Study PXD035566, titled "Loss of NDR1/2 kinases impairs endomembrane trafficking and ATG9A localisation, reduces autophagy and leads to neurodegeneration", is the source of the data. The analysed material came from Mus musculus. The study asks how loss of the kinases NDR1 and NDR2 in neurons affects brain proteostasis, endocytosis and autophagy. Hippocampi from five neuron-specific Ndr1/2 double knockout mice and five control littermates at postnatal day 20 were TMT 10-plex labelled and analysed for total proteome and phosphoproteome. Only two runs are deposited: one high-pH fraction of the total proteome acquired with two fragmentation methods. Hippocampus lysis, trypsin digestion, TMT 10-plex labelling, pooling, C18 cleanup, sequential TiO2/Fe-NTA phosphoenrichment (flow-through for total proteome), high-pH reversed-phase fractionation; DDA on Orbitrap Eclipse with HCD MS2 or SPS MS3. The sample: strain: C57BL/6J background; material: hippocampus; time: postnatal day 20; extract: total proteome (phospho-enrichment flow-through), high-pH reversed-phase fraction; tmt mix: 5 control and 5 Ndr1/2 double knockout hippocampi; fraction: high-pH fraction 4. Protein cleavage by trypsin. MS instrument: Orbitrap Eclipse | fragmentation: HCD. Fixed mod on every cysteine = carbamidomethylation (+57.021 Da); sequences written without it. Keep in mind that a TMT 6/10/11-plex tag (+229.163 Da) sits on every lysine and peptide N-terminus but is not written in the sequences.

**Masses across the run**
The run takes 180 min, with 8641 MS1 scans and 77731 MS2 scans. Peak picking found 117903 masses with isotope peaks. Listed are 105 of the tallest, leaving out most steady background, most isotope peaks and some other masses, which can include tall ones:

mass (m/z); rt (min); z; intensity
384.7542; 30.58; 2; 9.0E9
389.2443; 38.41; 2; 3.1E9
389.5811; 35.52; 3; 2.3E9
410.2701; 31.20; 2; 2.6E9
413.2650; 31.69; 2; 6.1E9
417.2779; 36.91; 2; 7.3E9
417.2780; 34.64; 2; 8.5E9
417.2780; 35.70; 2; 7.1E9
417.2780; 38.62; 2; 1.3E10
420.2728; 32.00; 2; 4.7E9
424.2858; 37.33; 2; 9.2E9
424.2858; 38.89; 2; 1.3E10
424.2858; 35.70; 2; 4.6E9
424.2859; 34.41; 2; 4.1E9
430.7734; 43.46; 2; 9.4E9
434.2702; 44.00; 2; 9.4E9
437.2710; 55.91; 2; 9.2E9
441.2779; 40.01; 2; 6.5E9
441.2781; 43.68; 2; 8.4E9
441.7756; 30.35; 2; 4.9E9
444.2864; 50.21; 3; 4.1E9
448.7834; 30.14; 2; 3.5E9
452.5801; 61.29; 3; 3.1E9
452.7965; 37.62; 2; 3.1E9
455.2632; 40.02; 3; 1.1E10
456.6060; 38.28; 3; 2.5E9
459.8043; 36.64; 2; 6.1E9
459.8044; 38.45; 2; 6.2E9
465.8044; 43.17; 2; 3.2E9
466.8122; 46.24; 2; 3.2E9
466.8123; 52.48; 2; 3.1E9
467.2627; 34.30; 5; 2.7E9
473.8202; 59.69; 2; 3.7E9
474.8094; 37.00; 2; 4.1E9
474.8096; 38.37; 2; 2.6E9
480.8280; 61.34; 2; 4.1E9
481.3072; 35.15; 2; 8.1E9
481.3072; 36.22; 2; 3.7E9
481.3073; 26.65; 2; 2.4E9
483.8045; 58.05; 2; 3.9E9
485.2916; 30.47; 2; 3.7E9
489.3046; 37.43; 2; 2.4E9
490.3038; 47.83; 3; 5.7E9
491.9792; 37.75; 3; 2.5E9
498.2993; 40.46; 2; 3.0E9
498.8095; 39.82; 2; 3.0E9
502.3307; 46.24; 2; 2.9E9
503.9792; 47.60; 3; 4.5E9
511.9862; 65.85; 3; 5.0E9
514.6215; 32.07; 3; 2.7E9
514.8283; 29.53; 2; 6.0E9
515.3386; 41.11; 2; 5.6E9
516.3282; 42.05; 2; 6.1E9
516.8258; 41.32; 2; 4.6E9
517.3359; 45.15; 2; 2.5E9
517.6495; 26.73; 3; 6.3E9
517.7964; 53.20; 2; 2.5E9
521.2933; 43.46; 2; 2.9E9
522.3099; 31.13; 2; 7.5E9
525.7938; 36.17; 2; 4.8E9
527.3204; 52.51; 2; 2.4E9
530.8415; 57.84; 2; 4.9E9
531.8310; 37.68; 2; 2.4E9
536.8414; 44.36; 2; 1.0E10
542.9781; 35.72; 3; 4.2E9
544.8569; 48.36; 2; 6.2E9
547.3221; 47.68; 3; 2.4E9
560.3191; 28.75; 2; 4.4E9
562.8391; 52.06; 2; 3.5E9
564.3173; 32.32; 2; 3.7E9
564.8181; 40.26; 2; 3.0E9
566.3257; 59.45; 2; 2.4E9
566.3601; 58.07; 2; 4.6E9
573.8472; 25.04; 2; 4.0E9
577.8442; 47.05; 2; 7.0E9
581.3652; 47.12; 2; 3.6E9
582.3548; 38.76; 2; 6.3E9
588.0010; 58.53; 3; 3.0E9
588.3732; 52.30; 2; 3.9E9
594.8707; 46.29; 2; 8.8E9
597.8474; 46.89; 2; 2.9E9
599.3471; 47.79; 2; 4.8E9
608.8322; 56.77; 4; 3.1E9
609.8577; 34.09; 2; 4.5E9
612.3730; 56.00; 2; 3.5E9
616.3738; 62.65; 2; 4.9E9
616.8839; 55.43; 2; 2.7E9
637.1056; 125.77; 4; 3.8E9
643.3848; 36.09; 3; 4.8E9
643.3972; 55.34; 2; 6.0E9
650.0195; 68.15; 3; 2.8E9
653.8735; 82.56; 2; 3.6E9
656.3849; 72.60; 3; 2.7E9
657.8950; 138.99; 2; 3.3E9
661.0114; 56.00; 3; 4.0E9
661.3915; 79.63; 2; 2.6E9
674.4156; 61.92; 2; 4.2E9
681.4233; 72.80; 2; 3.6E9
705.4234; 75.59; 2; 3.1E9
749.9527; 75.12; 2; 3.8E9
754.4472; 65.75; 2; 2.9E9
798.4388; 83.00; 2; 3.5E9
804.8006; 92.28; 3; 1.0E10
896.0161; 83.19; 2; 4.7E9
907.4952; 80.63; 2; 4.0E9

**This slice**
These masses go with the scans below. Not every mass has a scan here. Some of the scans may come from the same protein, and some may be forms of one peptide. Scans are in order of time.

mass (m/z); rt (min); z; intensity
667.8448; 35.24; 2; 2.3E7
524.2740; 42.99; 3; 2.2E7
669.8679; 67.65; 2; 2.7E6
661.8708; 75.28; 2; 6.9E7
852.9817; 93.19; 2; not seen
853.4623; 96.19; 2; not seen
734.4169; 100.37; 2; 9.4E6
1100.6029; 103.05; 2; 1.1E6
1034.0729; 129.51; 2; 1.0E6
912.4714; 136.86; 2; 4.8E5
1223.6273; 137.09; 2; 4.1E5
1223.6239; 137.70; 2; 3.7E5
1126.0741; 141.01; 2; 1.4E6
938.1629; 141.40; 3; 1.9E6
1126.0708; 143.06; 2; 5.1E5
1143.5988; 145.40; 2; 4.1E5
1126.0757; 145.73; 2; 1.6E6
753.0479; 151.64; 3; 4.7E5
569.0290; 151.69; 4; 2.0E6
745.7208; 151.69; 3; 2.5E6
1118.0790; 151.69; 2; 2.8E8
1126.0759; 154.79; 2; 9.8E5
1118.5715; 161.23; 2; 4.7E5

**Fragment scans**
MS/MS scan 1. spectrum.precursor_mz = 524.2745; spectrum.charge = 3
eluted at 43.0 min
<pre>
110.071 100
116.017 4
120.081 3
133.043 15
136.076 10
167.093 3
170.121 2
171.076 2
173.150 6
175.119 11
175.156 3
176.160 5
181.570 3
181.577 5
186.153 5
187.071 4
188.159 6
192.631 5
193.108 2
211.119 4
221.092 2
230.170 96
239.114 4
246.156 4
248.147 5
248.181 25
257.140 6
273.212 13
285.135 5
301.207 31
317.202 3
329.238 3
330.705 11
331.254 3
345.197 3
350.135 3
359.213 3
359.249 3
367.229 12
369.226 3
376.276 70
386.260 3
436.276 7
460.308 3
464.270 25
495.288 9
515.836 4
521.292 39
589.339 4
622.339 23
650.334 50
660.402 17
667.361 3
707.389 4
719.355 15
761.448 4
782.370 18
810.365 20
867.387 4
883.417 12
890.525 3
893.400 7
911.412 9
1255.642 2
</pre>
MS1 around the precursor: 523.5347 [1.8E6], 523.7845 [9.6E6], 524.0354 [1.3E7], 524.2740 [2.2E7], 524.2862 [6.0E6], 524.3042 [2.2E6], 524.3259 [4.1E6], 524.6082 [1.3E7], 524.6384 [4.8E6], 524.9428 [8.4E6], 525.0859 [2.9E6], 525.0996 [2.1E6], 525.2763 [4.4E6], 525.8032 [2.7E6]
Likeliest peptide: AYGECTHFK [firm]
Source protein: RAS guanyl-releasing protein 1 (Rasgrp1, Q9Z1S3)
Ion assignments: imm H 110.071, imm F 120.081, imm C(cam) 133.043, imm Y 136.076, GE internal 187.071, TH-CO internal 211.119, YG internal 221.092, cleaved tag 230.170, TH internal 239.114, HF-CO internal 257.140, a1 273.212, HF internal 285.135, b1 301.207, y3++ 330.705, YGE internal 350.135, y1-NH3 359.249, y1 376.276, a2 436.276, b2 464.270, b3 521.292, a4 622.339, b4 650.334, y3 660.402, y4 761.448, a5 782.370, b5 810.365, a6 883.417, b6-H2O 893.400, b6 911.412

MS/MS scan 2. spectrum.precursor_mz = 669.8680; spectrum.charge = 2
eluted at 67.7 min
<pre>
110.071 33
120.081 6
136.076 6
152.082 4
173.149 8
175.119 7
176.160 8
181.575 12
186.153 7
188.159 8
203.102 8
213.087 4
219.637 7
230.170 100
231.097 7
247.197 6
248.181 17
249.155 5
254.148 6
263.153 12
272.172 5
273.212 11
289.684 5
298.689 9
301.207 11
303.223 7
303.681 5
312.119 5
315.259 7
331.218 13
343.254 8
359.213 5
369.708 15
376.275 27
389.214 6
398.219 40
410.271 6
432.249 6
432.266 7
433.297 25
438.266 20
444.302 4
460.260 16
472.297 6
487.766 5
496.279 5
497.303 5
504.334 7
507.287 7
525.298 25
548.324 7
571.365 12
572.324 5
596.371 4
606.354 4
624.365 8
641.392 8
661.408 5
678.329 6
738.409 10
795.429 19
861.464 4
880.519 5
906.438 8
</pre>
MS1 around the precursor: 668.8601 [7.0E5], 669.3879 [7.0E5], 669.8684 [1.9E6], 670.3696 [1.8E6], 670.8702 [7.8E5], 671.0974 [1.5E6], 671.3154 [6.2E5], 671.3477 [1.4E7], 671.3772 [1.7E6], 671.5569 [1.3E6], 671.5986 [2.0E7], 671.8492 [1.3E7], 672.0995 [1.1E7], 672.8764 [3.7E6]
Likeliest peptide: TEW(diox)LDGK [good]
Source protein: Peptidyl-prolyl cis-trans isomerase A (Ppia, P17742)
Ion assignments: cleaved tag 230.170, a1 303.223, b1 331.218, y1 376.275, a2 432.266, y2 433.297, b2 460.260, y3 548.324, y4 661.408, b3 678.329, y5-H2O 861.464, b5 906.438

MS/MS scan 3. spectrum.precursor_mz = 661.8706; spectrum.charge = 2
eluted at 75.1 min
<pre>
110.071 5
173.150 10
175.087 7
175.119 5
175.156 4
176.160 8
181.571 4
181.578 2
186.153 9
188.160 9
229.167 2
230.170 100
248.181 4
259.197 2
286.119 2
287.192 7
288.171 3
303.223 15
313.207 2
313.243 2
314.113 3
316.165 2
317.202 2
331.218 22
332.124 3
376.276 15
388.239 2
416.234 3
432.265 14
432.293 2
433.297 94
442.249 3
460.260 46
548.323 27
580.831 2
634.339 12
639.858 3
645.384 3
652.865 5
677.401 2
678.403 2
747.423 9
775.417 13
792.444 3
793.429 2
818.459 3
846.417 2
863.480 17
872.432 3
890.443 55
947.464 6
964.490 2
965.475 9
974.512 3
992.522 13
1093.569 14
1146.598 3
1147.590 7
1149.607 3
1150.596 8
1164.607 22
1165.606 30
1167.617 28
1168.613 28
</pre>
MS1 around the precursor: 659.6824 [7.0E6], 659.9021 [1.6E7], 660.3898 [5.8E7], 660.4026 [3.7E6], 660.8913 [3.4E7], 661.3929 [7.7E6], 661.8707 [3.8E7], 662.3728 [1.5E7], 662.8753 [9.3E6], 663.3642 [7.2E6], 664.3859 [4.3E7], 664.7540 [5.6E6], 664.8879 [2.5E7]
Likeliest peptide: TEW(ox)LDGK [tentative]
Source protein: Peptidyl-prolyl cis-trans isomerase A (Ppia, P17742), if the peptide is right
Ion assignments: cleaved tag 230.170, W(ox)L-CO internal 288.171, a1 303.223, EW(ox)-H2O internal 314.113, W(ox)L internal 316.165, b1 331.218, EW(ox) internal 332.124, y1 376.276, a2 432.265, y2 433.297, b2-H2O 442.249, b2 460.260, y3 548.323, a3 634.339, p-H2O++ 652.865, a4 747.423, b4 775.417, y5 863.480, b5-H2O 872.432, b5 890.443, b6 947.464, y6-H2O 974.512, y6 992.522

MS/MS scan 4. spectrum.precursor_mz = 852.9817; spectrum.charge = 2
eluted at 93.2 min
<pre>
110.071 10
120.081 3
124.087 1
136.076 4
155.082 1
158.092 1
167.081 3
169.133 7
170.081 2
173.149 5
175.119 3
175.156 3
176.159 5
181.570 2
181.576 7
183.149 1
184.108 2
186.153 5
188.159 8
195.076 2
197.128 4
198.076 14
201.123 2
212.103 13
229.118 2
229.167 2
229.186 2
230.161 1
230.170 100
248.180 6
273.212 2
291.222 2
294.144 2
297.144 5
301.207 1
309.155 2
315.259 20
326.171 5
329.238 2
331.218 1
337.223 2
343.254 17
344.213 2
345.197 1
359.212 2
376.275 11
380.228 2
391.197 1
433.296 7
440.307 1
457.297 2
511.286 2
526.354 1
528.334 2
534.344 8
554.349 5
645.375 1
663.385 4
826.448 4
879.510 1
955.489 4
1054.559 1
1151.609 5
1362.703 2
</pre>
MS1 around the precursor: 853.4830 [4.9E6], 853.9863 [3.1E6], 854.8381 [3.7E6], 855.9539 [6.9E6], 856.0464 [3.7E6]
Likeliest peptide: LPNPVEYETGK [firm]
Source protein: BMP/retinoic acid-inducible neural-specific protein 2 (Brinp2, Q6DFY8)
Ion assignments: imm Y 136.076, cleaved tag 230.170, PNP internal 309.155, a1 315.259, PVE internal 326.171, b1 343.254, y1 376.275, y2 433.296, b2 440.307, a3 526.354, y3 534.344, b3 554.349, y4-H2O 645.375, y4 663.385, y5 826.448, b6 879.510, y6 955.489, y7 1054.559, y8 1151.609, y10 1362.703

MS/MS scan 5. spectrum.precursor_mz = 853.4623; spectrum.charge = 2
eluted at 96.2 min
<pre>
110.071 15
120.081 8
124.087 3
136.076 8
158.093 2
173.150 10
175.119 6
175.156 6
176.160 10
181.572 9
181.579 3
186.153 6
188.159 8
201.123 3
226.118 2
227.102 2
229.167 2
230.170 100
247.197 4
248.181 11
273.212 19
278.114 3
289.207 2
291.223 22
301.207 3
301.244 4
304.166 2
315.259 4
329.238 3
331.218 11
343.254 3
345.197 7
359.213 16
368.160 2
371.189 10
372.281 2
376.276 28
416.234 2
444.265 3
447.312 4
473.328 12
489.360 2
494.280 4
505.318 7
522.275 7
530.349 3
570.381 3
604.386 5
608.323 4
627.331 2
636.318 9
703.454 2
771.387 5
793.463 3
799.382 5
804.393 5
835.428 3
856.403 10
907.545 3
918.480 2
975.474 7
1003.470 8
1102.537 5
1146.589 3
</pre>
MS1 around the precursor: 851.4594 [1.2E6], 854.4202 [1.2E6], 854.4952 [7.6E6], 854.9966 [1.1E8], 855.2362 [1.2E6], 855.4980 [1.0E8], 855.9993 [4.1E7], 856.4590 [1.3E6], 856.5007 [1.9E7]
Likeliest peptide: EYNYGFVVEK [firm]
Source protein: Multivesicular body subunit 12A (Mvb12a, Q78HU3)
Ion assignments: imm F 120.081, imm Y 136.076, cleaved tag 230.170, GFV internal 304.166, a1 331.218, b1 359.213, YGF internal 368.160, y1 376.276, a2 494.280, y2 505.318, b2 522.275, y3 604.386, a3 608.323, b3 636.318, y4 703.454, a4 771.387, b4 799.382, b5 856.403, y6 907.545, a6 975.474, b6 1003.470, b7 1102.537

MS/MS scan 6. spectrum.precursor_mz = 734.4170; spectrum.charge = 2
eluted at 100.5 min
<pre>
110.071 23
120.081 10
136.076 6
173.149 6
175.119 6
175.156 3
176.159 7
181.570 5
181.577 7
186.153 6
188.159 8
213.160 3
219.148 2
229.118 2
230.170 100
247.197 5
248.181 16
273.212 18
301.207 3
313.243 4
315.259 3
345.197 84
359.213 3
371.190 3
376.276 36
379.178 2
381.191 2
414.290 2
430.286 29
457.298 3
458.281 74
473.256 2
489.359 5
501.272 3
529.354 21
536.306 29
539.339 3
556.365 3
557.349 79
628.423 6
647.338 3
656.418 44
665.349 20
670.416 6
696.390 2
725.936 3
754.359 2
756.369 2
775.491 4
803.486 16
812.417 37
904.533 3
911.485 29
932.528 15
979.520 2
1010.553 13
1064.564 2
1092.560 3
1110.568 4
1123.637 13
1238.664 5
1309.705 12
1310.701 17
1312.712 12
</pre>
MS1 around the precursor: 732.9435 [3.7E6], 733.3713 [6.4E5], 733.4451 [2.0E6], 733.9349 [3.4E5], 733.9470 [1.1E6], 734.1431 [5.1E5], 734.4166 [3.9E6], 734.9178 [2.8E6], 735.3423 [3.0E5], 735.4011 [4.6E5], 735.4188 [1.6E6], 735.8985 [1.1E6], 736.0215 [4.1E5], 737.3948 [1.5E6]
Likeliest peptide: DLVVFECK [firm]
Source protein: RAS guanyl-releasing protein 1 (Rasgrp1, Q9Z1S3)
Ion assignments: imm F 120.081, LV internal 213.160, cleaved tag 230.170, b1 345.197, y1 376.276, a2 430.286, b2 458.281, a3 529.354, y2 536.306, b3-H2O 539.339, b3 557.349, a4 628.423, y3-H2O 647.338, b4 656.418, y3 665.349, a5 775.491, b5 803.486, y4 812.417, a6 904.533, y5 911.485, b6 932.528, y6 1010.553, a7 1064.564, b7 1092.560, y7 1123.637

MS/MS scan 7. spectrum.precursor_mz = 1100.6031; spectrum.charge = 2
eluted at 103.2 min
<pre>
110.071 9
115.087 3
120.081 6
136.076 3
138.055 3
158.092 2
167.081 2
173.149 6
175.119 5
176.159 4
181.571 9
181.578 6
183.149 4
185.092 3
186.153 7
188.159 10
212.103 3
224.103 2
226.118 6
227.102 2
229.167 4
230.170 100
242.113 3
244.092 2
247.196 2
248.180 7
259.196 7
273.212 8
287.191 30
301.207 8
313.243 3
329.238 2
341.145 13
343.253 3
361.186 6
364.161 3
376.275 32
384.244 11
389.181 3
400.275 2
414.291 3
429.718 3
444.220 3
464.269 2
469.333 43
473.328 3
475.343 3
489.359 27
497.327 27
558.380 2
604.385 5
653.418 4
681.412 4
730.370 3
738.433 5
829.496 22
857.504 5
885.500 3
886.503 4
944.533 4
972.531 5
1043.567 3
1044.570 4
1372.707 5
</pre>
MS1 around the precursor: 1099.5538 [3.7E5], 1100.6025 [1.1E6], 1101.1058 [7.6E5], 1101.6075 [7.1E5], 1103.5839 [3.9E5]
Likeliest peptide: GPLPSGFSAVNDPQDIK [firm]
Source protein: Multivesicular body subunit 12A (Mvb12a, Q78HU3)
Ion assignments: imm F 120.081, PS-H2O internal 167.081, PS internal 185.092, PSG-H2O internal 224.103, PQ internal 226.118, cleaved tag 230.170, PSG internal 242.113, QD internal 244.092, a1 259.196, b1 287.191, DPQ internal 341.145, y1 376.275, b2 384.244, PSGF internal 389.181, a3 469.333, y2 489.359, b3 497.327, y3 604.385, a5 653.418, b5 681.412, b6 738.433, y5 829.496, a7 857.504, b7 885.500, a8 944.533, b8 972.531, b9 1043.567

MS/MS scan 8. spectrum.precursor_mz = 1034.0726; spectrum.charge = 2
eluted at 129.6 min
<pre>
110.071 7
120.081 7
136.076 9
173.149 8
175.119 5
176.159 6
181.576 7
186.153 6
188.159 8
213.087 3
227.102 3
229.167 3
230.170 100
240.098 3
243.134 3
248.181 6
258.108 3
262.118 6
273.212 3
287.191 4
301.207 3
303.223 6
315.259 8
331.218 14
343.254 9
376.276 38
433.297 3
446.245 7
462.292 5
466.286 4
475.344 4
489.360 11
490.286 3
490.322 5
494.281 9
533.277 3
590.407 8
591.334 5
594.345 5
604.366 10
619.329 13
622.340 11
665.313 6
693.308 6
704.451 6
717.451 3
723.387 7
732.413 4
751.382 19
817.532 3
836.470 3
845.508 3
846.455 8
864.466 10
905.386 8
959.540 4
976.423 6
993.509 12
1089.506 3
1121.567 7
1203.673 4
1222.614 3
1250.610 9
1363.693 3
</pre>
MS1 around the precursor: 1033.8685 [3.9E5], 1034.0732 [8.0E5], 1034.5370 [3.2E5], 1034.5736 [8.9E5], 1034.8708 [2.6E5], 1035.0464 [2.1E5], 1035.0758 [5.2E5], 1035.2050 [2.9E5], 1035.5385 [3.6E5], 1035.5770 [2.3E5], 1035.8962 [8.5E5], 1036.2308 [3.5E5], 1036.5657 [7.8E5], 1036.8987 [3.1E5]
Likeliest peptide: TYQELEQEINTLK [firm]
Source protein: RAS guanyl-releasing protein 1 (Rasgrp1, Q9Z1S3)
Ion assignments: imm Y 136.076, cleaved tag 230.170, a1 303.223, b1 331.218, y1 376.276, a2 466.286, y2 489.360, b2 494.281, y3 590.407, a3 594.345, b3 622.340, y4 704.451, a4 723.387, b4 751.382, y5 817.532, a5 836.470, b5-H2O 846.455, b5 864.466, b6 993.509, b7 1121.567, y8 1203.673, a8 1222.614, b8 1250.610, b9 1363.693

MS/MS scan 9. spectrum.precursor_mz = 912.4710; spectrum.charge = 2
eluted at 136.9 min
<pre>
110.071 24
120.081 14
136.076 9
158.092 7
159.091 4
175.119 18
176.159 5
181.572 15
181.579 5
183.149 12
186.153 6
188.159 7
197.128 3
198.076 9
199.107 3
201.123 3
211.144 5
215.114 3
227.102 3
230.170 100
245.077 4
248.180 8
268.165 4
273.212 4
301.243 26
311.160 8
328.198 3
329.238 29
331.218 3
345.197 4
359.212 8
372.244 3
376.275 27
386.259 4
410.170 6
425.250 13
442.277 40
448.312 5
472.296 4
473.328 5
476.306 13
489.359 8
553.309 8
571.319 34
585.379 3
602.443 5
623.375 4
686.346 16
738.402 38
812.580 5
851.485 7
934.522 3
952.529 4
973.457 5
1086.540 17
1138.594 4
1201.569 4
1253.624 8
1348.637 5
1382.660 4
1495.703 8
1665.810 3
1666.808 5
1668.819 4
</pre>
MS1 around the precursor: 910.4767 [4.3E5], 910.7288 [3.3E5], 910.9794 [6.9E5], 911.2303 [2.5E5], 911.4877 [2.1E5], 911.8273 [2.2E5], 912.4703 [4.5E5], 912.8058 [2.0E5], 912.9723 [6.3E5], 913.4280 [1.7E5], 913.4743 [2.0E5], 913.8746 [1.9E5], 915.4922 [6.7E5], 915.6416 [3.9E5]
Likeliest peptide: VFFDITADDEPLGR [firm]
Source protein: Peptidyl-prolyl cis-trans isomerase A (Ppia, P17742)
Ion assignments: imm F 120.081, y1-NH3 158.092, y1 175.119, PL-CO internal 183.149, EP-CO internal 199.107, PL internal 211.144, y2-NH3 215.114, EP internal 227.102, cleaved tag 230.170, DE internal 245.077, PLG internal 268.165, a1 301.243, y3-NH3 328.198, b1 329.238, FFD internal 410.170, y4-NH3 425.250, y4 442.277, a2 448.312, b2 476.306, y5-H2O 553.309, y5 571.319, b3 623.375, y6 686.346, b4 738.402, b5 851.485, b6-H2O 934.522, b6 952.529, y9 973.457, y10 1086.540, b8 1138.594, y11 1201.569, b9 1253.624, y12 1348.637, b10 1382.660, y13 1495.703

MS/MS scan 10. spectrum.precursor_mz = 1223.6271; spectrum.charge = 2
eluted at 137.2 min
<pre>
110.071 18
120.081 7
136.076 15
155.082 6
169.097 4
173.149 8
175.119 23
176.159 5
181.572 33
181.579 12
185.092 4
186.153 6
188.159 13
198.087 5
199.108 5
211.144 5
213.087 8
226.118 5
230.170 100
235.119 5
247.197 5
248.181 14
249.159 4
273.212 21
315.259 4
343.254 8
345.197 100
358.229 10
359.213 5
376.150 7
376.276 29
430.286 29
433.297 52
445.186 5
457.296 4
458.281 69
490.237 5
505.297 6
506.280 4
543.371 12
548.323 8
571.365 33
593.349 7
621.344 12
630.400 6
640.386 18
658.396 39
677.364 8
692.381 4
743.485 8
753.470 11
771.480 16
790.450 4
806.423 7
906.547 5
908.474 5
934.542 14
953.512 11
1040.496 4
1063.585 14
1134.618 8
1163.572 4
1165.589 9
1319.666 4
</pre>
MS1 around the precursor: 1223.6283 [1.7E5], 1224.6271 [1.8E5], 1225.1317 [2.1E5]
Likeliest peptide: DLISLYEAM(ox)PDYLEDGK [firm]
Source protein: RAS guanyl-releasing protein 1 (Rasgrp1, Q9Z1S3)
Ion assignments: imm Y 136.076, PD-CO internal 185.092, PD internal 213.087, cleaved tag 230.170, b1 345.197, PDY internal 376.150, y1 376.276, a2 430.286, y2 433.297, b2 458.281, a3 543.371, y3 548.323, b3 571.365, a4 630.400, b4-H2O 640.386, b4 658.396, y4 677.364, a5 743.485, b5-H2O 753.470, b5 771.480, y5 790.450, a6 906.547, b6 934.542, y6 953.512, b7 1063.585, b8 1134.618, y8 1165.589, y10-CH4SO 1319.666

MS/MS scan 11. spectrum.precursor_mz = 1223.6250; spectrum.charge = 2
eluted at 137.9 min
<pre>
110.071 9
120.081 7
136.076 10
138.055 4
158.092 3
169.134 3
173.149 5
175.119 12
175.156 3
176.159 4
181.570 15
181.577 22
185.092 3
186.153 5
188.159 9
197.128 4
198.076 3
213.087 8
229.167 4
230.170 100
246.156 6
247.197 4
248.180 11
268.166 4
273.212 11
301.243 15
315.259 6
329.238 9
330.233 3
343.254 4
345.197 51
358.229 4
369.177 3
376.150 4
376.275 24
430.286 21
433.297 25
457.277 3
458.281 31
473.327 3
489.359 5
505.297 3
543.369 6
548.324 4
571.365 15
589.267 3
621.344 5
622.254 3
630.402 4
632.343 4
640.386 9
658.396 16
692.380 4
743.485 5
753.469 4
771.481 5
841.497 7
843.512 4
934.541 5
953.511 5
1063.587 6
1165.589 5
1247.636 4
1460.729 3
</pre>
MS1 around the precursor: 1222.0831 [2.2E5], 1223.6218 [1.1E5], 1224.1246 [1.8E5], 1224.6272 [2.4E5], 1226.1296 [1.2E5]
The same precursor as scan 10. Recurring here: that scan's b5, b6, b7, y1, y2, y3, y6 and y8.
Likeliest peptide: DLISLYEAM(ox)PDYLEDGK [firm]
Source protein: RAS guanyl-releasing protein 1 (Rasgrp1, Q9Z1S3)
Ion assignments: imm Y 136.076, cleaved tag 230.170, b1 345.197, PDY internal 376.150, y1 376.275, a2 430.286, y2 433.297, b2 458.281, a3 543.369, y3 548.324, b3 571.365, a4 630.402, b4-H2O 640.386, b4 658.396, a5 743.485, b5-H2O 753.469, b5 771.481, b6 934.541, y6 953.511, b7 1063.587, y8 1165.589

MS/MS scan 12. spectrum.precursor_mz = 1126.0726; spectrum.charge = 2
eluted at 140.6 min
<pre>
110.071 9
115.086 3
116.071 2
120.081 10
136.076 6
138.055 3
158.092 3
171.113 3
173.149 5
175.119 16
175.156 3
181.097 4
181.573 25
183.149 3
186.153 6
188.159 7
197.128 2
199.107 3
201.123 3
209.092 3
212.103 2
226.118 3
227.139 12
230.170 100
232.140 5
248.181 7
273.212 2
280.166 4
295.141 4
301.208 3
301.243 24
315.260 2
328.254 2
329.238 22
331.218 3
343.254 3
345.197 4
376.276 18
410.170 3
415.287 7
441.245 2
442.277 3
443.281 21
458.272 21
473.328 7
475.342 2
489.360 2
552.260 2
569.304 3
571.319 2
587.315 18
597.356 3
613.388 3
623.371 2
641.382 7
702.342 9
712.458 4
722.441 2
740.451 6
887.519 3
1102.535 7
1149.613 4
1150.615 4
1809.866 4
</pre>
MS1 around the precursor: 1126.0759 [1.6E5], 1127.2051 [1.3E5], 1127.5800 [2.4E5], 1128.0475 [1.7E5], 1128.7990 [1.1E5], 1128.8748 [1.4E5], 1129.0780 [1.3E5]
Likeliest peptide: VNPTVFFDITADDEP(ox)LGR [fair]
Source protein: Peptidyl-prolyl cis-trans isomerase A (Ppia, P17742), if the peptide is right
Ion assignments: imm F 120.081, y1-NH3 158.092, y1 175.119, cleaved tag 230.170, y2 232.140, a1 301.243, b1 329.238, FFD internal 410.170, a2 415.287, y4-NH3 441.245, b2 443.281, y4 458.272, y5-H2O 569.304, y5 587.315, a4 613.388, b4-H2O 623.371, b4 641.382, y6 702.342, a5 712.458, b5-H2O 722.441, b5 740.451, b6 887.519, y10 1102.535, b8 1149.613, b8 M+1 1150.615

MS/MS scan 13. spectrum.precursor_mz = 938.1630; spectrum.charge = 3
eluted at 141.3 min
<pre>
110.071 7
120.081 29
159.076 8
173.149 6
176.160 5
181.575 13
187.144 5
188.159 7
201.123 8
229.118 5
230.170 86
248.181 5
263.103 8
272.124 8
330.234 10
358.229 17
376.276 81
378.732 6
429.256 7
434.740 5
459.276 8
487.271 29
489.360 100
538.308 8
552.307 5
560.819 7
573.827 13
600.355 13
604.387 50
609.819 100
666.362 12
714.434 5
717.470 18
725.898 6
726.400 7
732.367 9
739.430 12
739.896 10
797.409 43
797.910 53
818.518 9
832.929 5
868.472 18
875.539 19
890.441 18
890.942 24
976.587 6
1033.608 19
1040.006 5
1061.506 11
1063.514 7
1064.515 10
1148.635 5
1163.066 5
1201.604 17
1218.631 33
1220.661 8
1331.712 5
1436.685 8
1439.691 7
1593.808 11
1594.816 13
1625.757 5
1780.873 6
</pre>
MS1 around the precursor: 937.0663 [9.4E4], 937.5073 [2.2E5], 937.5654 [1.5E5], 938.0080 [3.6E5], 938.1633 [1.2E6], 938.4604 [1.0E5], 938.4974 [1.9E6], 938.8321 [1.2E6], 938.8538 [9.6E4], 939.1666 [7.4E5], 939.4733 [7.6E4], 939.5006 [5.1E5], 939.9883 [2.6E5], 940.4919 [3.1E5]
Likeliest peptide: QEIREAFDLFDADGTGTIDIK [firm]
Source protein: Centrin-2 (Cetn2, Q9R1K9)
Ion assignments: imm F 120.081, GT internal 159.076, DL-CO internal 201.123, DL internal 229.118, cleaved tag 230.170, FD internal 263.103, a1 330.234, b1 358.229, y1 376.276, b4++ 378.732, b5-NH3++ 434.740, a2 459.276, b2 487.271, y2 489.360, b7++ 552.307, b3 600.355, y3 604.387, b8++ 609.819, b9++ 666.362, y4 717.470, b4-NH3 739.430, b10++ 739.896, b11++ 797.409, b11++ M+1 797.910, y5 818.518, b12++ 832.929, b5-NH3 868.472, y6 875.539, b13++ 890.441, b13++ M+1 890.942, y7 976.587, y8 1033.608, b17-NH3++ 1040.006, y9 1148.635, b8-NH3 1201.604, b8 1218.631, b9 1331.712, b11 1593.808, b11 M+1 1594.816

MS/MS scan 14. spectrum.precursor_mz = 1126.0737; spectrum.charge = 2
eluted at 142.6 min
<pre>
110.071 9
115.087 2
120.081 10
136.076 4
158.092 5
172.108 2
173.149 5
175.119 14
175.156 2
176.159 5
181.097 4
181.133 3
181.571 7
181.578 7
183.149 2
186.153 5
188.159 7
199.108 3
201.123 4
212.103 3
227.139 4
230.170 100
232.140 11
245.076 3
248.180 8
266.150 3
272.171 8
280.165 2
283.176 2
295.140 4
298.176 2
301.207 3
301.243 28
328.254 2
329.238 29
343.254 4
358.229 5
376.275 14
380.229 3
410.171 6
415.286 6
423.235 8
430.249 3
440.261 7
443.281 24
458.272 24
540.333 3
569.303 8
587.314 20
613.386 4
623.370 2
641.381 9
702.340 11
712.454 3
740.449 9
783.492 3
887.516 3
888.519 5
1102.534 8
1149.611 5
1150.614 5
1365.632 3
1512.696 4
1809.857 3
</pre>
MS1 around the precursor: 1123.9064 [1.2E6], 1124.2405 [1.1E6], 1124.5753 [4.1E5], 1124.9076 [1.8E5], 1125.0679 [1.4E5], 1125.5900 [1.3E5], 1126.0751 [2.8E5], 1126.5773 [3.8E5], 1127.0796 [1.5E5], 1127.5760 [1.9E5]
Likeliest peptide: VNPTVFFDITADDEP(ox)LGR [fair]
Source protein: Peptidyl-prolyl cis-trans isomerase A (Ppia, P17742), if the peptide is right
Ion assignments: imm F 120.081, y1-NH3 158.092, y1 175.119, PT-H2O internal 181.097, PT internal 199.108, TV internal 201.123, NP internal 212.103, P(ox)L internal 227.139, cleaved tag 230.170, y2 232.140, DE internal 245.076, PTV-H2O internal 280.165, PTV internal 298.176, a1 301.243, b1 329.238, FFD internal 410.171, a2 415.286, y4-H2O 440.261, b2 443.281, y4 458.272, b3 540.333, y5-H2O 569.303, y5 587.314, a4 613.386, b4-H2O 623.370, b4 641.381, y6 702.340, a5 712.454, b5 740.449, b6 887.516, y10 1102.534, b8 1149.611, b8 M+1 1150.614

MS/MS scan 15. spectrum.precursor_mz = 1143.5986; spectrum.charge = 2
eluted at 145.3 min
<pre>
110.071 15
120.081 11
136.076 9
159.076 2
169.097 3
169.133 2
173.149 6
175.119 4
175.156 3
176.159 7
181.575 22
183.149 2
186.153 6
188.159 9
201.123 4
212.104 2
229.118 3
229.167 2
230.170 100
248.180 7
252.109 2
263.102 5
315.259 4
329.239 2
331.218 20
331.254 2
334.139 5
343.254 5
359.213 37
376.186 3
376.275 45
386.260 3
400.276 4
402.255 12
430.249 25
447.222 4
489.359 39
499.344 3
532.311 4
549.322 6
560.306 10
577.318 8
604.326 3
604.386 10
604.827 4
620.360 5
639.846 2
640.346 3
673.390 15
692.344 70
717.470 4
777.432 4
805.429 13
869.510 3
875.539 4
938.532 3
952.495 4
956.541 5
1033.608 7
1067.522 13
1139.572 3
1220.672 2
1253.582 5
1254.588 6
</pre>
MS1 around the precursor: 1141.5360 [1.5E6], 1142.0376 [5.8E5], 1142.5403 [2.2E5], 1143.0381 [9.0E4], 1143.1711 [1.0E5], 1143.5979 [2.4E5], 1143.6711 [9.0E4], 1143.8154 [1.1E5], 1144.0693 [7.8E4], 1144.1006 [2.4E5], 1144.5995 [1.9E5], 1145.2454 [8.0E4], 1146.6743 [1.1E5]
Compared with scan 13, this peptide measures about 526.28 Da lighter. Shared peaks include that scan's y1, y2, y3, y4, y6 and y8. Moved by the same mass: that scan's b8 to 692.344 (b4 here), b9 to 805.429 (b5 here), b11 to 1067.522 (b7 here).
Likeliest peptide: EAFDLFDADGTGTIDIK [firm]
Source protein: Centrin-2 (Cetn2, Q9R1K9)
Ion assignments: imm F 120.081, GT internal 159.076, DL-CO internal 201.123, DL internal 229.118, cleaved tag 230.170, FD internal 263.102, a1 331.218, AFD internal 334.139, b1 359.213, FDL internal 376.186, y1 376.275, a2 402.255, b2 430.249, AFDL internal 447.222, y2 489.359, a3 549.322, b3 577.318, y3 604.386, b4 692.344, y4 717.470, a5 777.432, b5 805.429, y6 875.539, b6 952.495, y8 1033.608, b7 1067.522, b9 1253.582, b9 M+1 1254.588

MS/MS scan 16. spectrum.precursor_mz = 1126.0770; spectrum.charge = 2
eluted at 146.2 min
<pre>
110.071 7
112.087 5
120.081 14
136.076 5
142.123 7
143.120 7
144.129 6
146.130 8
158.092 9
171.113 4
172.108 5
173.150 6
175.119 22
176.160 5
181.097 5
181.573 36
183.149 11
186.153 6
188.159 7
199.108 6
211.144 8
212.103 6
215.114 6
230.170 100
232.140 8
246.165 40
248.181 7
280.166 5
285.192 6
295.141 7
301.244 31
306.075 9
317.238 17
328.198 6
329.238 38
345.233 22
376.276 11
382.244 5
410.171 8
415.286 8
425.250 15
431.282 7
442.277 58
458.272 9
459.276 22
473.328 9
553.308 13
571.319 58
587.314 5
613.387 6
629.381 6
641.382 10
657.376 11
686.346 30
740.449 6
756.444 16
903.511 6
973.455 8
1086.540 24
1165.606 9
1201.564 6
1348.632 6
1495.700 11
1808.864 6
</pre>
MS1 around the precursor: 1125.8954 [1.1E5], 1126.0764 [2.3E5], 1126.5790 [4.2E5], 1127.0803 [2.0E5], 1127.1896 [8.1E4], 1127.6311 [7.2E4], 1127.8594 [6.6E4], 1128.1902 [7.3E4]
Likeliest peptide: VNP(ox)TVFFDITADDEPLGR [tentative]
Source protein: Peptidyl-prolyl cis-trans isomerase A (Ppia, P17742), if the peptide is right
Ion assignments: imm R-NH3 112.087, imm F 120.081, y1-NH3 158.092, LG internal 171.113, y1 175.119, PL-CO internal 183.149, PL internal 211.144, y2-NH3 215.114, cleaved tag 230.170, y2 232.140, FF internal 295.141, a1 301.244, y3-NH3 328.198, b1 329.238, FFD internal 410.171, a2 415.286, y4-NH3 425.250, y4 442.277, y5-H2O 553.308, y5 571.319, a4 629.381, b4 657.376, y6 686.346, b5 756.444, b6 903.511, y9 973.455, y10 1086.540, b8 1165.606, y11 1201.564, y12 1348.632, y13 1495.700, y16 1808.864

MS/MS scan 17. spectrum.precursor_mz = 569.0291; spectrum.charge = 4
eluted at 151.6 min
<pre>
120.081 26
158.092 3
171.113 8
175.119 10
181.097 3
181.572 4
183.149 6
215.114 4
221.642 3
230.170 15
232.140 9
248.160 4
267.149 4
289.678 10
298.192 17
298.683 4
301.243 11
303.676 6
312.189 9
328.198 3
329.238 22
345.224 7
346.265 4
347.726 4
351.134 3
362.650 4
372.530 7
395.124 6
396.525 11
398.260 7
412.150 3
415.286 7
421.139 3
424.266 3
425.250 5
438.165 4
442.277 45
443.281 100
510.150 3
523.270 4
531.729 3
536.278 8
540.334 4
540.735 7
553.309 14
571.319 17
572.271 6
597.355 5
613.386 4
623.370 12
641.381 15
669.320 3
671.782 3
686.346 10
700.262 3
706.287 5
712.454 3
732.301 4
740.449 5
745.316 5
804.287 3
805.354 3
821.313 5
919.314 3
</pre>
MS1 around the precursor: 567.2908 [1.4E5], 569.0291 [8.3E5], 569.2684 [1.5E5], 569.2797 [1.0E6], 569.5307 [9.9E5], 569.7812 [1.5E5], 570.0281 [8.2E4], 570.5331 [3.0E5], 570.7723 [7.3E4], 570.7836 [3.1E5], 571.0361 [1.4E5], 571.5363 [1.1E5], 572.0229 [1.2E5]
Relative to scan 9, the neutral mass is about 449.16 Da heavier. Shared peaks include that scan's b1, y1, y4, y5 and y6.
Likeliest peptide: VNPTVFFDITADDEPLGR + a calcium ion in place of two protons (+37.947 Da) (site open) [good]
Source protein: Peptidyl-prolyl cis-trans isomerase A (Ppia, P17742)
Ion assignments: imm F 120.081, y1-NH3 158.092, LG internal 171.113, y1 175.119, y2-NH3 215.114, y4++ 221.642, cleaved tag 230.170, y2 232.140, a1 301.243, y3-NH3 328.198, b1 329.238, y3 345.224, a2 415.286, y4-H2O 424.266, y4-NH3 425.250, y4 442.277, b2 443.281, b3 540.334, y5-H2O 553.309, y5 571.319, a4 613.386, b4-H2O 623.370, b4 641.381, y6-NH3 669.320, y6 686.346, a5 712.454, b5 740.449, y7-H2O 821.313

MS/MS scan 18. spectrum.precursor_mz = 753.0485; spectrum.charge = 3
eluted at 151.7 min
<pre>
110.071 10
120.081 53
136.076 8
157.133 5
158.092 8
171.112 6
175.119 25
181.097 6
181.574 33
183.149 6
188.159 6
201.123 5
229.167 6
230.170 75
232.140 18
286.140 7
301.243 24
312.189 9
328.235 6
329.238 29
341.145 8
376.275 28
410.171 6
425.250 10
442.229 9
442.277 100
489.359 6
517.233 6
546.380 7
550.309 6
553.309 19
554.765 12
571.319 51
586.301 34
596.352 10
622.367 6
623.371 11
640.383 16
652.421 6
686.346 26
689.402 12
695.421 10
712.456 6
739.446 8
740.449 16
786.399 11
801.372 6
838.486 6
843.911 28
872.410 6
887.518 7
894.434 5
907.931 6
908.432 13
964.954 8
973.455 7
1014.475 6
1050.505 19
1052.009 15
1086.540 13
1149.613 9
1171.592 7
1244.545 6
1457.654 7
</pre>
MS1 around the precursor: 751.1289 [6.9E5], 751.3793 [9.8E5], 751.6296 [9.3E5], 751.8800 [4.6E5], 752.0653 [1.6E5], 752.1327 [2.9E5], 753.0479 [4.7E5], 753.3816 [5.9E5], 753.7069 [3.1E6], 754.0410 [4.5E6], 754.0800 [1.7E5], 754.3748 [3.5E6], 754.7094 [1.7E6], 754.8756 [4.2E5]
Compared with scan 17, this peptide measures about 15.96 Da lighter. Shared peaks include scan 17's b1, b5, y1, y2, y4, y5 and y6.
Likeliest peptide: VNPTVFFDITADDEPLGR + a sodium ion in place of a proton (+21.982 Da) (site open) [good]
Source protein: Peptidyl-prolyl cis-trans isomerase A (Ppia, P17742)
Ion assignments: imm F 120.081, y1-NH3 158.092, LG internal 171.112, y1 175.119, TV internal 201.123, cleaved tag 230.170, y2 232.140, a1 301.243, b1 329.238, y4-NH3 425.250, y4 442.277, y5-H2O 553.309, y5 571.319, b4-H2O 623.371, y6 686.346, a5 712.456, b5 740.449, y7 801.372, y8 872.410, b6 887.518, y16++ 907.931, y16++ M+1 908.432, y17++ 964.954, y9 973.455, y10 1086.540, b8 1171.592

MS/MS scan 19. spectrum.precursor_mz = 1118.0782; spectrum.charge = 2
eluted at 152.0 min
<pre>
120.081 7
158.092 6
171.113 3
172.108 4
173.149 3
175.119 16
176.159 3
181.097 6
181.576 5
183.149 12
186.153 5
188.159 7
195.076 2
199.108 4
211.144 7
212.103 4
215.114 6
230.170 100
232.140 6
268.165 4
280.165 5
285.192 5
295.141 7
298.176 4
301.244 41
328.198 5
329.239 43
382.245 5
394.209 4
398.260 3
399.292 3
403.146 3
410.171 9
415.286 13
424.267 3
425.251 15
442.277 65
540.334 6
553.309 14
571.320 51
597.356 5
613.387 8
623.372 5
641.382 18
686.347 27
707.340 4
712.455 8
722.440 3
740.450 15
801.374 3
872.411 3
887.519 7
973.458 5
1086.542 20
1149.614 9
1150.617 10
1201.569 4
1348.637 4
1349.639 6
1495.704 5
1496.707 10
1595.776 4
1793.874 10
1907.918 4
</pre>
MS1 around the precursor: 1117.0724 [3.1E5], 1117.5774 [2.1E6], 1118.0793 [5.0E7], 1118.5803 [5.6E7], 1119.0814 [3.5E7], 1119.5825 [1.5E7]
Relative to scan 18, the neutral mass is about 21.98 Da lighter. Shared peaks include scan 18's y2, y4, y5, y6, y7, y8, y9 and y10. Moved by the same mass: scan 18's b8 to 1149.614.
Likeliest peptide: VNPTVFFDITADDEPLGR [firm]
Source protein: Peptidyl-prolyl cis-trans isomerase A (Ppia, P17742)
Ion assignments: imm F 120.081, y1-NH3 158.092, LG internal 171.113, y1 175.119, PT-H2O internal 181.097, PL-CO internal 183.149, PT internal 199.108, PL internal 211.144, NP internal 212.103, y2-NH3 215.114, cleaved tag 230.170, y2 232.140, PLG internal 268.165, PTV-H2O internal 280.165, PTV internal 298.176, a1 301.244, y3-NH3 328.198, b1 329.239, TADD internal 403.146, FFD internal 410.171, a2 415.286, y4-H2O 424.267, y4-NH3 425.251, y4 442.277, b3 540.334, y5-H2O 553.309, y5 571.320, a4 613.387, b4-H2O 623.372, b4 641.382, y6 686.347, PTVFFD internal 707.340, a5 712.455, b5-H2O 722.440, b5 740.450, y7 801.374, y8 872.411, b6 887.519, y9 973.458, y10 1086.542, b8 1149.614, b8 M+1 1150.617, y11 1201.569, y12 1348.637, y12 M+1 1349.639, y13 1495.704, b14 1793.874

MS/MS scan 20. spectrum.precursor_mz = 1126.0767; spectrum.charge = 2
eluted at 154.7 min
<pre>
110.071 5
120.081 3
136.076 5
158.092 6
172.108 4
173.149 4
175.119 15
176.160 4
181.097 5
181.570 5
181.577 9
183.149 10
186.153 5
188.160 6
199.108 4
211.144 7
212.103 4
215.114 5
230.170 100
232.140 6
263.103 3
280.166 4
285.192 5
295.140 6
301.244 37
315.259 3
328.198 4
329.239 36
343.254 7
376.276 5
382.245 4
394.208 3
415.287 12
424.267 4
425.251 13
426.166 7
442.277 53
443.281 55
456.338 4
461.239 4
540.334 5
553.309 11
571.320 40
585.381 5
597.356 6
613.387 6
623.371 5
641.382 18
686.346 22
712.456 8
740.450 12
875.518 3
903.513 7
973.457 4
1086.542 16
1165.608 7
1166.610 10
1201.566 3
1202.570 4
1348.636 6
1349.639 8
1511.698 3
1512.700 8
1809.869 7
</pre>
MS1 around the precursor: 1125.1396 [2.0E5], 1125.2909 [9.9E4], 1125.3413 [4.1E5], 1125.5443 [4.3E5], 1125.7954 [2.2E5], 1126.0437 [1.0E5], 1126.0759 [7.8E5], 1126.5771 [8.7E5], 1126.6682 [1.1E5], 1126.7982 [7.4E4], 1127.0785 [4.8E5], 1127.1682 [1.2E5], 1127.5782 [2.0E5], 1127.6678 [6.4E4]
Likeliest peptide: no peptide assigned

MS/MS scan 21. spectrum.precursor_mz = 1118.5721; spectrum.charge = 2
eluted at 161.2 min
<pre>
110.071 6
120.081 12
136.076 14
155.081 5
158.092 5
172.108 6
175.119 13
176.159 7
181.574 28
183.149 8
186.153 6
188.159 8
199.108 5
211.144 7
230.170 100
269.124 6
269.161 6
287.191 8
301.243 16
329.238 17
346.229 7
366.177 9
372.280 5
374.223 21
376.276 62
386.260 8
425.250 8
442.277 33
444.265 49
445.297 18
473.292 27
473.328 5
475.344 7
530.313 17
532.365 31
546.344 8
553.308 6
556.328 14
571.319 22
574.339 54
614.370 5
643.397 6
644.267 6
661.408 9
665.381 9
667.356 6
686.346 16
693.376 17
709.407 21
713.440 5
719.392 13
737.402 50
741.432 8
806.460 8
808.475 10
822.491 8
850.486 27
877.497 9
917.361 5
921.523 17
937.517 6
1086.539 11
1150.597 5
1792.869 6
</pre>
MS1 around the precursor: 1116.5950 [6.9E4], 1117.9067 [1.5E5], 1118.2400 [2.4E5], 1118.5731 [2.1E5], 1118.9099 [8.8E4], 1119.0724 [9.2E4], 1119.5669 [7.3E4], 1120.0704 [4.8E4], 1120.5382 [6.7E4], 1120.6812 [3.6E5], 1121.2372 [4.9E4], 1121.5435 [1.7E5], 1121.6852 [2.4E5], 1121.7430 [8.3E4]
Against scan 19, this peptide measures about 0.99 Da heavier. The peaks in common include that scan's b1, y1, y4, y5, y6 and y10. Moved by the same mass: scan 19's b5 to 741.432, b8 to 1150.597.
Likeliest peptide: VN(deam)PTVFFDITADDEPLGR [good]
Source protein: Peptidyl-prolyl cis-trans isomerase A (Ppia, P17742)
Ion assignments: imm F 120.081, y1-NH3 158.092, y1 175.119, cleaved tag 230.170, a1 301.243, b1 329.238, y4-NH3 425.250, y4 442.277, b2 444.265, y5-H2O 553.308, y5 571.319, y6 686.346, a5 713.440, b5 741.432, y10 1086.539, b8 1150.597, y16 1792.869

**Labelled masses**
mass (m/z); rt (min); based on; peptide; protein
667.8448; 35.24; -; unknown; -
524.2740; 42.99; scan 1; AYGECTHFK; Rasgrp1
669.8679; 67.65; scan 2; TEW(diox)LDGK; Ppia
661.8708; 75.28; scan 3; TEW(ox)LDGK (only a guess); Ppia, if the peptide is right
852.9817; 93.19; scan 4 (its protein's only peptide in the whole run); LPNPVEYETGK; Brinp2 (rests on one peptide)
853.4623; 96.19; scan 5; EYNYGFVVEK; Mvb12a
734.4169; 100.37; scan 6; DLVVFECK; Rasgrp1
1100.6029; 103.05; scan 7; GPLPSGFSAVNDPQDIK; Mvb12a
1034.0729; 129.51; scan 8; TYQELEQEINTLK; Rasgrp1
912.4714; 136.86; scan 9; VFFDITADDEPLGR; Ppia
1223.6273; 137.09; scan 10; DLISLYEAM(ox)PDYLEDGK; Rasgrp1
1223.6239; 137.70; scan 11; DLISLYEAM(ox)PDYLEDGK; Rasgrp1
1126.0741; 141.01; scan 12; VNPTVFFDITADDEP(ox)LGR (uncertain); Ppia, if the peptide is right
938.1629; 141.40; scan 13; QEIREAFDLFDADGTGTIDIK; Cetn2
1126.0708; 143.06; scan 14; VNPTVFFDITADDEP(ox)LGR (uncertain); Ppia, if the peptide is right
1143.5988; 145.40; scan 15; EAFDLFDADGTGTIDIK; Cetn2
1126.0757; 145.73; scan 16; VNP(ox)TVFFDITADDEPLGR (only a guess); Ppia, if the peptide is right
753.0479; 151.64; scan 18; VNPTVFFDITADDEPLGR and a sodium ion in place of a proton (+21.982 Da), position not fixed by the fragments; Ppia
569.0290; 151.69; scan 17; VNPTVFFDITADDEPLGR plus a calcium ion in place of two protons (+37.947 Da), site not determined; Ppia
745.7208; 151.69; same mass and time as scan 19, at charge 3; VNPTVFFDITADDEPLGR; Ppia
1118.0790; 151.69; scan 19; VNPTVFFDITADDEPLGR; Ppia
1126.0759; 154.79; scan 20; unknown; -
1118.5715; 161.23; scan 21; VN(deam)PTVFFDITADDEPLGR; Ppia

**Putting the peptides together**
- Scans 1, 6, 8, 10 and 11: 4 peptides of RAS guanyl-releasing protein 1 (Rasgrp1, Q9Z1S3). These scans cover residues 343-351, 361-377, 585-592 and 745-757 of its 795 residues.
- Scans 2, 9, 17, 18, 19 and 21: 3 peptides of Peptidyl-prolyl cis-trans isomerase A (Ppia, P17742). These scans cover residues 2-19 and 119-125 of its 164 residues. Scans 3, 12, 14 and 16 may belong here too.
- Scans 5 and 7: 2 peptides of Multivesicular body subunit 12A (Mvb12a, Q78HU3). These scans cover residues 78-94 and 251-260 of its 271 residues.
- Scans 13 and 15: 2 peptides of Centrin-2 (Cetn2, Q9R1K9). These scans cover residues 31-51 of its 172 residues.